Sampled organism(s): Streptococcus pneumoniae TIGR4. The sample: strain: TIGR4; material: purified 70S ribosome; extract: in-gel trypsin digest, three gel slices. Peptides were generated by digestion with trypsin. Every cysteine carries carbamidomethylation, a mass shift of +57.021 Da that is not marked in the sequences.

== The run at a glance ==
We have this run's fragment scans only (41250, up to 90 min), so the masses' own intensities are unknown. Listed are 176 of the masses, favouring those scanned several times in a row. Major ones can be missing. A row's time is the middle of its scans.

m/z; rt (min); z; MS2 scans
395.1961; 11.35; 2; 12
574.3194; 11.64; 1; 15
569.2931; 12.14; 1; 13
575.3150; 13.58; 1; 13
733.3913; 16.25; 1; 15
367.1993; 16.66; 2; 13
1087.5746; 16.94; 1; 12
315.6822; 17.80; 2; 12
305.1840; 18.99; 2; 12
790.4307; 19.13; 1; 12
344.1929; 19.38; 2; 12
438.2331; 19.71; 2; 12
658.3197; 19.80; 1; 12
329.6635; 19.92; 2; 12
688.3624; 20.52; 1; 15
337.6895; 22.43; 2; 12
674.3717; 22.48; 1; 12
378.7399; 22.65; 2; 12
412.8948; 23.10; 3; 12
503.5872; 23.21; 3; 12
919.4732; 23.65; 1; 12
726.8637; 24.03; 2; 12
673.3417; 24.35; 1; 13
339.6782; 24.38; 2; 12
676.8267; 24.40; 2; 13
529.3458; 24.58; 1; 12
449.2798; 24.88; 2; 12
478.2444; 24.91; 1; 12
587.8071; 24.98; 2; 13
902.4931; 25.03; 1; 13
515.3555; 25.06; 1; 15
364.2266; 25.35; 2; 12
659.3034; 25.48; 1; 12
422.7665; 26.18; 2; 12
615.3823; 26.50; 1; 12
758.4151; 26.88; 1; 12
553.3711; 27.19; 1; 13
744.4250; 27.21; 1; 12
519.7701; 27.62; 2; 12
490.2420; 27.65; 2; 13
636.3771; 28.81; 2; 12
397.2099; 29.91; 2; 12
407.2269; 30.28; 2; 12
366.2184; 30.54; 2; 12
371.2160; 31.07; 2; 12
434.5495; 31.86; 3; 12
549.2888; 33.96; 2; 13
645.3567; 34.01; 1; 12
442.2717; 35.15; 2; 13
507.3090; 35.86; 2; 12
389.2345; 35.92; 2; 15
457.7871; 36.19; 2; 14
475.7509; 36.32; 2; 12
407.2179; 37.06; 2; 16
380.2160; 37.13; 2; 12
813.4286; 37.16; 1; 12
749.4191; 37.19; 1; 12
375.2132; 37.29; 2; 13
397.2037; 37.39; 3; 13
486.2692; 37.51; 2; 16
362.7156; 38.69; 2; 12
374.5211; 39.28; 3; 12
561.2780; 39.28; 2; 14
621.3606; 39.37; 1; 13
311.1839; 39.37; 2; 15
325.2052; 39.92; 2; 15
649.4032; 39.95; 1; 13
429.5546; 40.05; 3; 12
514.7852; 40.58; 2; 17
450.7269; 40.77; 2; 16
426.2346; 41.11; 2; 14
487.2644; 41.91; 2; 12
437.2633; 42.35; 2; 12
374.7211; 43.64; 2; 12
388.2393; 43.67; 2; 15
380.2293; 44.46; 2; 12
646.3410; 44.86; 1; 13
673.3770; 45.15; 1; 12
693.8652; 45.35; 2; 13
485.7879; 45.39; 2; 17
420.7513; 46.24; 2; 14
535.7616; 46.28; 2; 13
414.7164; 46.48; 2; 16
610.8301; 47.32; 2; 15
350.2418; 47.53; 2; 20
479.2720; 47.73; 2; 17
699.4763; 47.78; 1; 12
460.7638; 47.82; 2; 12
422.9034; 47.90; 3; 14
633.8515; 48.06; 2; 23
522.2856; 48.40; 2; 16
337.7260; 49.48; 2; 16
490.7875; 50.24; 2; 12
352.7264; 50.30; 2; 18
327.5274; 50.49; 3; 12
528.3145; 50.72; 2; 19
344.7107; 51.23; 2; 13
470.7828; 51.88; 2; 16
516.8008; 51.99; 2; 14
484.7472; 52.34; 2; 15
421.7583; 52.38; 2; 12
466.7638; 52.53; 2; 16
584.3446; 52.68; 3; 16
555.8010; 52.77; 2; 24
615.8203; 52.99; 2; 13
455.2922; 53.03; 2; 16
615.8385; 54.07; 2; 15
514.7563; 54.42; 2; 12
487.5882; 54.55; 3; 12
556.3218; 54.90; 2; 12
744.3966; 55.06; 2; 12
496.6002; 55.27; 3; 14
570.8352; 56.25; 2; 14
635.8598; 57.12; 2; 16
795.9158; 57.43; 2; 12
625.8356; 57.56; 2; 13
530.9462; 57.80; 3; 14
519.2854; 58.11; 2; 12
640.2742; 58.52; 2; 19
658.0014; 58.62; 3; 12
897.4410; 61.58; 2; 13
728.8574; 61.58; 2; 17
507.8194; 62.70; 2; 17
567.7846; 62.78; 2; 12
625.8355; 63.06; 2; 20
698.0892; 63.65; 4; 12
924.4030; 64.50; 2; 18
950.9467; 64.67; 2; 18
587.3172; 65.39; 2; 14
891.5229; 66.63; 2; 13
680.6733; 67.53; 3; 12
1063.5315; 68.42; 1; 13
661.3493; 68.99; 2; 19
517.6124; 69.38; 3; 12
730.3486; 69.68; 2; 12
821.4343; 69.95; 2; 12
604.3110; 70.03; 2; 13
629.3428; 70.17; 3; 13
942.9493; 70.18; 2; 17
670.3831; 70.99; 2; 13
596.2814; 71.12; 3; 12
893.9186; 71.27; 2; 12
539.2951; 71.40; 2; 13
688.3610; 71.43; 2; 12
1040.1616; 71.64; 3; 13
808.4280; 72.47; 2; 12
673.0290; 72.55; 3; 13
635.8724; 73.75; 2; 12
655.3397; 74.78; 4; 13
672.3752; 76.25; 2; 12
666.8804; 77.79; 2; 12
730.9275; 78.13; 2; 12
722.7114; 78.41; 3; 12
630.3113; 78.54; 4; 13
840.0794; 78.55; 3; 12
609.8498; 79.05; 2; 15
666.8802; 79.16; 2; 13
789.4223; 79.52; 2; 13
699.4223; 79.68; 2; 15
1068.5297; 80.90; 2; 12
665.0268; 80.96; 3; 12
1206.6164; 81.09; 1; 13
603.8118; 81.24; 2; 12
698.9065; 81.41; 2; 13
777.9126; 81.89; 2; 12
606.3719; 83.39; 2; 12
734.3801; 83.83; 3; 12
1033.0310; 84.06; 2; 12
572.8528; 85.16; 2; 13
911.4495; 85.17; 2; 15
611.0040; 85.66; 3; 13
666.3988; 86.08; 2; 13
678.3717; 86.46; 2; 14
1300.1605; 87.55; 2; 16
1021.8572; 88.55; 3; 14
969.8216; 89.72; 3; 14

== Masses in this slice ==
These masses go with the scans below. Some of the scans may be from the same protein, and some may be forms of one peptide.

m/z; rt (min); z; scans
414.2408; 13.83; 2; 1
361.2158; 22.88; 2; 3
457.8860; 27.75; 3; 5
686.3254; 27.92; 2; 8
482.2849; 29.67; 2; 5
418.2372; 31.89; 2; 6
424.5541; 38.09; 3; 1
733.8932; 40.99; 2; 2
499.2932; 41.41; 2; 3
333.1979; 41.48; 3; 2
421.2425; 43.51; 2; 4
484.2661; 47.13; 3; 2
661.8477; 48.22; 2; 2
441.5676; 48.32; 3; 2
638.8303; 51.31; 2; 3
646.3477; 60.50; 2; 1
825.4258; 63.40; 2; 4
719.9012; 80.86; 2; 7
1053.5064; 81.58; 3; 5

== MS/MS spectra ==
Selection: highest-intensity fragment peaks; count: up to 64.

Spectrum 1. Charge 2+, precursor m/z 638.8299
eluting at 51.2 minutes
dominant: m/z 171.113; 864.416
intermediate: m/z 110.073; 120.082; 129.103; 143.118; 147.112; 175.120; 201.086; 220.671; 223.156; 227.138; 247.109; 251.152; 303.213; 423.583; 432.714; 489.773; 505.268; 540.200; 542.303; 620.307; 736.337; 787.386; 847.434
Fragment matches:
  120.08 immonium F
  129.10 y1-H2O
  143.12 a2
  147.11 y1
  171.11 b2
  201.09 internal AE
  303.21 y2
  432.71 y7++
  505.27 y4
  620.31 y5
  864.42 y7
Putative peptide: VAELPFDSDRK (confidence 99%)

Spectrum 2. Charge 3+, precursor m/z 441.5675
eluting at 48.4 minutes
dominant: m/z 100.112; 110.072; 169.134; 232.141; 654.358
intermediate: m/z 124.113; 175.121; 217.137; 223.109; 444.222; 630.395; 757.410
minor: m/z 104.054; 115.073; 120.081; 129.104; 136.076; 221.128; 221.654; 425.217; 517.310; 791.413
Fragment matches:
  104.05 immonium M
  110.07 immonium H
  175.12 y1
  217.14 a2
  232.14 y2
  425.22 internal STVH
  444.22 y4
  654.36 y6
  791.41 y7
Putative peptide: LMSTVHPLPDGR (confidence 90%)

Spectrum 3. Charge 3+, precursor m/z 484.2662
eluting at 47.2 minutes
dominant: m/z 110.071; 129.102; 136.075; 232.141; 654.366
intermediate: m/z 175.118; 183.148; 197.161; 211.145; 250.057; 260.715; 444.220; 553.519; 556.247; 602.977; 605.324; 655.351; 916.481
Relative to scan 2, this peptide measures about 128.10 Da heavier. Shared peaks include scan 2's y1, y2, y4 and y6.
Fragment matches:
  110.07 immonium H
  175.12 y1
  183.15 internal PL-CO
  211.15 internal PL
  232.14 y2
  444.22 y4
  654.37 y6
Putative peptide: KLMSTVHPLPDGR (confidence 90%)

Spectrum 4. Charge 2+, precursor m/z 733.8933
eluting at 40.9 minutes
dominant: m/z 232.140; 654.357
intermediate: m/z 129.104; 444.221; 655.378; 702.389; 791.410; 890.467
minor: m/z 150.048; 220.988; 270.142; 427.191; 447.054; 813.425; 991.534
Compared with scan 3, the neutral mass is about 16.00 Da heavier. Shared peaks include scan 3's y2, y4 and y6.
Fragment matches:
  232.14 y2
  427.19 y4-NH3
  444.22 y4
  654.36 y6
  791.41 y7
  813.43 b7
  890.47 y8
  991.53 y9
Putative peptide: KLM[Oxidation]STVHPLPDGR (confidence 99%)

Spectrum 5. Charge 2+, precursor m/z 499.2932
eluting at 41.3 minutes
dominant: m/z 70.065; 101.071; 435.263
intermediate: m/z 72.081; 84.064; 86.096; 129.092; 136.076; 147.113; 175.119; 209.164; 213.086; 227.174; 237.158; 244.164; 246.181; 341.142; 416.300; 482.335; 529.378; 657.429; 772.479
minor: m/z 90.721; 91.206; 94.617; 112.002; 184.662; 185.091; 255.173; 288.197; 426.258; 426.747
Fragment matches:
  70.07 immonium P
  86.10 immonium L/I
  101.07 a2
  175.12 y1
  185.09 internal PD-CO
  213.09 internal PD
  227.17 internal LL
  341.14 b4
  416.30 y3
  426.26 y7-H2O++
  426.75 y7-NH3++
  435.26 y7++
  529.38 y4
  657.43 y5
  772.48 y6
Putative peptide: GAPDQLLKR (confidence 99%)

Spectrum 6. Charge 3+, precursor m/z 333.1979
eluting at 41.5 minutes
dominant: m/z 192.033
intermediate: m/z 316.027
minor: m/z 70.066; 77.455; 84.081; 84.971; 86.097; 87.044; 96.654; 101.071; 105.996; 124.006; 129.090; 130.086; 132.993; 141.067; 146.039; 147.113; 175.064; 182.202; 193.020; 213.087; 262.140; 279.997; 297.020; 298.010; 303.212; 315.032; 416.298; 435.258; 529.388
Same neutral mass as scan 5, in a different charge state and at about the same time. Shared peaks include that scan's y3, y4 and y7++.
Fragment matches:
  70.07 immonium P
  84.08 immonium K-NH3
  86.10 immonium L/I
  101.07 a2
  303.21 y2
  416.30 y3
  435.26 y7++
  529.39 y4
Putative peptide: GAPDQLLKR (confidence 90%)

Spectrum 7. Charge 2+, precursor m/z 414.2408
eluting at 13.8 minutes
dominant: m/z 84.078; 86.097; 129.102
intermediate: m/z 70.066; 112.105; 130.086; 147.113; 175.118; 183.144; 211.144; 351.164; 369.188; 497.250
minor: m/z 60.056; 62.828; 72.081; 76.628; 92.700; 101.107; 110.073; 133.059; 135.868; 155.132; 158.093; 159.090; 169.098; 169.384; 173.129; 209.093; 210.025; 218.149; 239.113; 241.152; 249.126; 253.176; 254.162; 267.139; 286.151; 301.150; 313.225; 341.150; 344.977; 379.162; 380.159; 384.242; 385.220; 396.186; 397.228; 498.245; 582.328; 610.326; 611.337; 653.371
Fragment matches:
  70.07 immonium P
  86.10 immonium L/I
  101.11 immonium K
  129.10 y1-H2O
  130.09 y1-NH3
  147.11 y1
  218.15 y2
  249.13 b4++
  254.16 b2
  313.23 y3-H2O
  369.19 b3
  497.25 b4
  610.33 b5
  653.37 y6-H2O
Putative peptide: RPDQLAK (confidence 95%)

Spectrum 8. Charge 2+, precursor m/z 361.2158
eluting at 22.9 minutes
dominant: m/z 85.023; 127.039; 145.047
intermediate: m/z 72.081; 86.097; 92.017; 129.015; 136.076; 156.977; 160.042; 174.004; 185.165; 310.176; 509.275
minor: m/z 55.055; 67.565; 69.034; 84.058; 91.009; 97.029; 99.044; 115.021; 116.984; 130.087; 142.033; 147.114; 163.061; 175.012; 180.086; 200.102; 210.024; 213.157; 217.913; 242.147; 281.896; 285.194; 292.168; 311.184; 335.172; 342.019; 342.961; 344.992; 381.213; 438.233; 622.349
Fragment matches:
  72.08 immonium V
  86.10 immonium L/I
  130.09 y1-NH3
  136.08 immonium Y
  147.11 y1
  185.17 a2
  200.10 internal AGA
  213.16 b2
  292.17 y2-H2O
  310.18 y2
  381.21 y3
  438.23 y4
  509.28 y5
  622.35 y6
Putative peptide: VLAGAYK (confidence 99%)

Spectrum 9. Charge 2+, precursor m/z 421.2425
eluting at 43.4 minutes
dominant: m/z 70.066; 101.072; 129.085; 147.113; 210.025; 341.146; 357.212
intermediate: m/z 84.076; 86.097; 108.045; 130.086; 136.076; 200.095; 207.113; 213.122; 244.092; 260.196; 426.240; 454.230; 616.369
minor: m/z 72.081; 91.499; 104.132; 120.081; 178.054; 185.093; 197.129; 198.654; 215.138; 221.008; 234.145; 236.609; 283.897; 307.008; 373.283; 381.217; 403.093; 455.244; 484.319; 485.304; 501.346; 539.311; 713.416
Compared with scan 5, the neutral mass is about 156.10 Da lighter. Shared peaks include scan 5's b4. Moved by the same mass, divided by the ion's charge: scan 5's y3 to 260.20 (y2 here), y4 to 373.28 (y3 here), y6 to 616.37 (y5 here), y7++ to 357.21 (y6++ here).
Fragment matches:
  70.07 immonium P
  86.10 immonium L/I
  101.07 a2
  130.09 y1-NH3
  147.11 y1
  244.09 internal DQ
  260.20 y2
  341.15 b4
  357.21 y6++
  373.28 y3
  454.23 internal PDQL
  484.32 y4-NH3
  501.35 y4
  616.37 y5
  713.42 y6
Putative peptide: GAPDQLLK (confidence 99%)

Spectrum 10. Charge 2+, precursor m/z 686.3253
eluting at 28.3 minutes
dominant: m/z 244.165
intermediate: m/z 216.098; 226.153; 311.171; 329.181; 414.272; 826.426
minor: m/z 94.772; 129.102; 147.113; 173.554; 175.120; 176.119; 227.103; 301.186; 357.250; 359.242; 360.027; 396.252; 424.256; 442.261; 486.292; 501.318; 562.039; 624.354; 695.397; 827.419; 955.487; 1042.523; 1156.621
Fragment matches:
  175.12 y1
  216.10 b2
  359.24 y3
  624.35 y5
  695.40 y6
  826.43 y7
  955.49 y8
  1042.52 y9
Putative peptide: TNNSEMAHQALR (confidence 99%)

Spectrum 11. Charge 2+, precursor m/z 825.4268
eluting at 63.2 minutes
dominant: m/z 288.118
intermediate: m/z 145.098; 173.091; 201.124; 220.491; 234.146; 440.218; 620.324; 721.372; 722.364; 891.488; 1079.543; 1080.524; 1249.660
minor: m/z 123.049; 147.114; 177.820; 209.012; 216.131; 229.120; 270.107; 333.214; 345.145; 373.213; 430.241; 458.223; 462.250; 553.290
Fragment matches:
  145.10 a2
  147.11 y1
  173.09 b2
  201.12 internal DI-CO
  216.13 y2-H2O
  229.12 internal DI
  234.15 y2
  270.11 b3-H2O
  288.12 b3
  333.21 y3
  440.22 b5-H2O
  458.22 b5
  462.25 y4
  553.29 b6-H2O
  620.32 y6
  721.37 y7
  891.49 y9
  1079.54 y11
  1249.66 y13
Putative peptide: TADIGIGMGITGTEVSK (confidence 99%)

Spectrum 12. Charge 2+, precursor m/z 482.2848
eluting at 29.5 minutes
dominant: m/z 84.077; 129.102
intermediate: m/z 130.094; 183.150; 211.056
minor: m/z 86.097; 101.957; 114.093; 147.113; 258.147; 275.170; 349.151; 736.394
Fragment matches:
  86.10 immonium L/I
  129.10 y1-H2O
  147.11 y1
  258.15 y2-NH3
  275.17 y2
  736.39 y6
Putative peptide: KVFSNIQK (confidence 90%)

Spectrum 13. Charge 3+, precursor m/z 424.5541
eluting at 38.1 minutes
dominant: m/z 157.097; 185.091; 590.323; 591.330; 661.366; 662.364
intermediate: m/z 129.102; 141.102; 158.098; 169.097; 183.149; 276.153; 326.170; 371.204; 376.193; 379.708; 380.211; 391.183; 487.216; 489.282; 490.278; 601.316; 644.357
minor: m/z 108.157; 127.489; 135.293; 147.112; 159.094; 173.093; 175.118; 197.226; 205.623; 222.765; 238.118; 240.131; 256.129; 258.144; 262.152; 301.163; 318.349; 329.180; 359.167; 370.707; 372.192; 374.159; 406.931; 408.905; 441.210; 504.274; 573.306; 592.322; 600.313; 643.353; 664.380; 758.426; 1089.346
Fragment matches:
  129.10 y1-H2O
  147.11 y1
  258.14 y2-H2O
  276.15 y2
  301.16 y5++
  372.19 b4
  374.16 y3-NH3
  391.18 y3
  487.22 b5
  504.27 y4
  601.32 y5
Putative peptide: DKAGDIAPIDEK (confidence 90%)

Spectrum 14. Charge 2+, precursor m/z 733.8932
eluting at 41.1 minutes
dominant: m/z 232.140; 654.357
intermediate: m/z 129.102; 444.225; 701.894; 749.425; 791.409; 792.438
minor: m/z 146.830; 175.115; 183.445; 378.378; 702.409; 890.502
Same precursor as scan 4 and at about the same time. Shared peaks include scan 4's y2, y4, y6 and y7.
Fragment matches:
  232.14 y2
  444.23 y4
  654.36 y6
  701.89 precursor-CH4SO++
  749.43 b7-CH4SO
  791.41 y7
  890.50 y8
Putative peptide: KLM[Oxidation]STVHPLPDGR (confidence 90%)

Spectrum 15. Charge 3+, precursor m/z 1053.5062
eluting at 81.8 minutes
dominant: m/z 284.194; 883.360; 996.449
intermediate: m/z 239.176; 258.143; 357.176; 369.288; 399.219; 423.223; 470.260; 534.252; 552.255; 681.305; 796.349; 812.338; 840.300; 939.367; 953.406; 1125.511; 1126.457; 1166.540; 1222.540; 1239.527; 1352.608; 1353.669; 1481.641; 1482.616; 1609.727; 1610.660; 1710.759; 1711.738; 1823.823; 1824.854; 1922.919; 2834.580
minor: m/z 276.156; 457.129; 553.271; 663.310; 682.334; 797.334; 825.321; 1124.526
Fragment matches:
  258.14 y2-H2O
  276.16 y2
  284.19 b3
  357.18 internal ELN
  399.22 internal GIID
  423.22 y3
  470.26 internal LNEL
  534.25 y4-H2O
  552.26 y4
  663.31 y5-H2O
  681.31 y5
  796.35 y6
  883.36 y7
  996.45 y8
  1125.51 y9
  1222.54 y22-H2O++
  1239.53 y10
  1352.61 y11
  1481.64 y12
  1609.73 y14
  1710.76 y15
  1823.82 y16
  1922.92 y17
Putative peptide: LGIIDANDTEGHVLTGAELNELSDEEFEK (confidence 99%)

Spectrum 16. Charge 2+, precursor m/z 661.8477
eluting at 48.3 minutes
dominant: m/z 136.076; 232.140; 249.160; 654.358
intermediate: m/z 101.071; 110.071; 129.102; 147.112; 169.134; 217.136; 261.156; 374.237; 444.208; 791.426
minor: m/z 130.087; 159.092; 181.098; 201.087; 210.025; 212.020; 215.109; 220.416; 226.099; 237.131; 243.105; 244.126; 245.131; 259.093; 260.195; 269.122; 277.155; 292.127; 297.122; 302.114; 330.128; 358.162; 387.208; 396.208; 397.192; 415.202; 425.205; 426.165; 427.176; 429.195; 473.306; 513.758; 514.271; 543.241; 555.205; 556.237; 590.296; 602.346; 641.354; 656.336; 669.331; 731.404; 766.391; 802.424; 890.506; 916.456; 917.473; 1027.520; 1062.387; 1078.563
Same neutral mass as scan 2, in a different charge state and at about the same time. Recurring here: that scan's y2, y6 and y7.
Fragment matches:
  110.07 immonium H
  217.14 a2
  232.14 y2
  245.13 b2
  387.21 y7-H2O++
  396.21 y7++
  415.20 b4-H2O
  514.27 b5-H2O
  654.36 y6
  669.33 b6
  766.39 b7
  791.43 y7
  1078.56 y10
Putative peptide: LMSTVHPLPDGR (confidence 90%)
Probably mixed in: LYQNAEEVINK (2+, m/z 660.84): y1 147.11, y2 261.16, b2 277.16, y3 374.24, y4 473.31, b5 590.30, y7 802.42

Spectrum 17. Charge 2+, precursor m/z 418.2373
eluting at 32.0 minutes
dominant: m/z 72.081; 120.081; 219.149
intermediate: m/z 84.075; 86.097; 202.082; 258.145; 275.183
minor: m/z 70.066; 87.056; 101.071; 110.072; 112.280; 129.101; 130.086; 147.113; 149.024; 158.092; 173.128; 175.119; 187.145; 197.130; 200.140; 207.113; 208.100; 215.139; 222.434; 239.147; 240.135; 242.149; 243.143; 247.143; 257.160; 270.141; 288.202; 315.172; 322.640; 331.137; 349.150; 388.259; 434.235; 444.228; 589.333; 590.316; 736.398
Fragment matches:
  72.08 immonium V
  86.10 immonium L/I
  87.06 immonium N
  101.07 immonium Q
  120.08 immonium F
  129.10 y1-H2O
  130.09 y1-NH3
  147.11 y1
  202.08 internal SN
  219.15 a2
  242.15 internal IQ
  243.14 y4-NH3++
  247.14 b2
  257.16 y2-H2O
  258.15 y2-NH3
  331.14 internal FSN-H2O
  349.15 internal FSN
  388.26 y3
  589.33 y5
  736.40 y6
Putative peptide: VFSNIQK (confidence 85%)

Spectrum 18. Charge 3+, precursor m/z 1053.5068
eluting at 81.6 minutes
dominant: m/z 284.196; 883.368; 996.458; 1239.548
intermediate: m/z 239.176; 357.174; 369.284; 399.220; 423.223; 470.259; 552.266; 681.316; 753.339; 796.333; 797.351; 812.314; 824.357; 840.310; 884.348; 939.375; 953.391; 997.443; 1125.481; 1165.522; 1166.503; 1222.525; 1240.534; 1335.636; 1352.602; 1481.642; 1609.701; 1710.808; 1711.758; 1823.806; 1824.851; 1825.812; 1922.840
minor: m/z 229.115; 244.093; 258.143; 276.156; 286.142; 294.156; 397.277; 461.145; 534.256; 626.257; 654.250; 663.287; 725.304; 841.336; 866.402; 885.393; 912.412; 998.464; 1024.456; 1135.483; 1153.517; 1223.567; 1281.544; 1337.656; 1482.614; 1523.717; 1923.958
Same precursor as scan 15 and at about the same time. Recurring here: scan 15's y5, y6, y7, y8, y10, y11, y12 and y14.
Fragment matches:
  244.09 internal NE
  258.14 y2-H2O
  276.16 y2
  284.20 b3
  294.16 internal GHV
  357.17 internal ELN
  369.28 a4
  397.28 b4
  399.22 internal GIID
  423.22 y3
  470.26 internal LNEL
  534.26 y4-H2O
  552.27 y4
  663.29 y5-H2O
  681.32 y5
  796.33 y6
  883.37 y7
  996.46 y8
  1125.48 y9
  1165.52 y21-NH3++
  1222.53 y10-NH3
  1239.55 y10
  1335.64 b13
  1352.60 y11
  1481.64 y12
  1609.70 y14
Putative peptide: LGIIDANDTEGHVLTGAELNELSDEEFEK (confidence 99%)

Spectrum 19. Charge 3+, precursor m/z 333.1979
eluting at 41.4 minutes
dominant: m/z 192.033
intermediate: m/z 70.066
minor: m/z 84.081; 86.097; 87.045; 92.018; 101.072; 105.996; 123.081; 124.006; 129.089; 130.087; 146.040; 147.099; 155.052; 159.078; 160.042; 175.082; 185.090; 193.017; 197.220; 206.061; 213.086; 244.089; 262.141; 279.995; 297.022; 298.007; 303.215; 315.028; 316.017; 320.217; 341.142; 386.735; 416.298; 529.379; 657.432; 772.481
The same precursor as scan 6 and at about the same time. Shared peaks include that scan's y2, y3 and y4.
Fragment matches:
  70.07 immonium P
  84.08 immonium K-NH3
  86.10 immonium L/I
  101.07 a2
  303.22 y2
  341.14 b4
  386.74 y6++
  416.30 y3
  529.38 y4
  657.43 y5
  772.48 y6
Putative peptide: GAPDQLLKR (confidence 99%)

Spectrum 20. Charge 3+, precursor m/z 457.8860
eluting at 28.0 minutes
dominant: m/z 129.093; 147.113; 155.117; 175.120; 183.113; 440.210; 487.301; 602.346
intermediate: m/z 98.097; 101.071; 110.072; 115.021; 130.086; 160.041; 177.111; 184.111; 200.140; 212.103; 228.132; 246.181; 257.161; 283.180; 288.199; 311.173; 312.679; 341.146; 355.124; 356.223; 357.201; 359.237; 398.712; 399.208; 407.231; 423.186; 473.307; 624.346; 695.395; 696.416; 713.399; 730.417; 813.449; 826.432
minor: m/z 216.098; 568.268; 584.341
The same neutral mass as scan 10, in a different charge state and at about the same time. Recurring here: scan 10's b2, y1, y3, y5, y6 and y7.
Fragment matches:
  101.07 immonium Q
  110.07 immonium H
  175.12 y1
  216.10 b2
  288.20 y2
  312.68 y5++
  359.24 y3
  487.30 y4
  624.35 y5
  695.40 y6
  826.43 y7
Putative peptide: TNNSEMAHQALR (confidence 99%)

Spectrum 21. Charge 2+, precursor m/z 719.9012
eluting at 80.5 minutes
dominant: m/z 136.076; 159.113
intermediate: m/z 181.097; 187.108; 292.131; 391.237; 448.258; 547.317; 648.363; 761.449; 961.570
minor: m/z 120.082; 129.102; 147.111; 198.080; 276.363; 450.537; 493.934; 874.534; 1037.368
Fragment matches:
  120.08 immonium F
  129.10 y1-H2O
  136.08 immonium Y
  147.11 y1
  159.11 a2
  187.11 b2
  391.24 y3
  448.26 y4
  547.32 y5
  648.36 y6
  761.45 y7
  874.53 y8
  961.57 y9
Putative peptide: SVYQSILTVGPFK (confidence 99%)

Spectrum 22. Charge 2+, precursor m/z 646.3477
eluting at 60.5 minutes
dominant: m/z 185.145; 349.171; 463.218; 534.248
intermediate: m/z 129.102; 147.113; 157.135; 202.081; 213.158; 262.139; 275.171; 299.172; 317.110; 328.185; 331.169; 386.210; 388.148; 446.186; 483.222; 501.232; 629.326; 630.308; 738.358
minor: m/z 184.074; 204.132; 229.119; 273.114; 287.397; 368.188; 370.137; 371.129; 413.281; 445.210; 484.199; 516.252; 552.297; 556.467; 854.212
Fragment matches:
  129.10 y1-H2O
  147.11 y1
  204.13 y2
  213.16 b2
  275.17 y3
  328.19 b3
Putative peptide: VIDLIGEGGYAGK (confidence 90%)

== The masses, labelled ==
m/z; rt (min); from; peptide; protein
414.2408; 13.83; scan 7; RPDQLAK; DUF2179 domain-containing protein (A0A0H2UPY2)
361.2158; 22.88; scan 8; VLAGAYK; P-type Ca(2+) transporter (A0A0H2UQU8)
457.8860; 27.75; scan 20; TNNSEMAHQALR; P-type Ca(2+) transporter (A0A0H2UQU8)
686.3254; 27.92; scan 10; TNNSEMAHQALR; P-type Ca(2+) transporter (A0A0H2UQU8)
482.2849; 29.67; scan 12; KVFSNIQK; P-type Ca(2+) transporter (A0A0H2UQU8)
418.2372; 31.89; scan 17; VFSNIQK; P-type Ca(2+) transporter (A0A0H2UQU8)
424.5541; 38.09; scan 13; DKAGDIAPIDEK; P-type Ca(2+) transporter (A0A0H2UQU8)
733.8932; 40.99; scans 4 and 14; KLM[Oxidation]STVHPLPDGR; P-type Ca(2+) transporter (A0A0H2UQU8)
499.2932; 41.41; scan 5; GAPDQLLKR; P-type Ca(2+) transporter (A0A0H2UQU8)
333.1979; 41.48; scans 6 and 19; GAPDQLLKR; P-type Ca(2+) transporter (A0A0H2UQU8)
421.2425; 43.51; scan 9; GAPDQLLK; P-type Ca(2+) transporter (A0A0H2UQU8)
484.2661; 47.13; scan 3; KLMSTVHPLPDGR; P-type Ca(2+) transporter (A0A0H2UQU8)
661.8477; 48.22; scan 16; LMSTVHPLPDGR; P-type Ca(2+) transporter (A0A0H2UQU8)
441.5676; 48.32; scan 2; LMSTVHPLPDGR; P-type Ca(2+) transporter (A0A0H2UQU8)
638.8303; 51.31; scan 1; VAELPFDSDRK; P-type Ca(2+) transporter (A0A0H2UQU8)
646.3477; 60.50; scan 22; VIDLIGEGGYAGK; DUF2179 domain-containing protein (A0A0H2UPY2)
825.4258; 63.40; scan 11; TADIGIGMGITGTEVSK; P-type Ca(2+) transporter (A0A0H2UQU8)
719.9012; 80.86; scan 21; SVYQSILTVGPFK; P-type Ca(2+) transporter (A0A0H2UQU8)
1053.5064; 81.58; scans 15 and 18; LGIIDANDTEGHVLTGAELNELSDEEFEK; P-type Ca(2+) transporter (A0A0H2UQU8)

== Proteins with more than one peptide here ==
- Scans 1, 2, 3, 4, 5, 6, 8, 9, 10, 11, 12, 13, 14, 15, 16, 17, 18, 19, 20 and 21: 13 peptides of P-type Ca(2+) transporter (SP_1551, A0A0H2UQU8). These scans cover residues 436-458, 465-473, 478-489, 496-514, 580-608, 653-669, 693-700 and 833-845 of its 914 residues.
- Scans 7 and 22: 2 peptides of DUF2179 domain-containing protein (SP_1111, A0A0H2UPY2). These scans cover residues 186-198 and 206-212 of its 282 residues.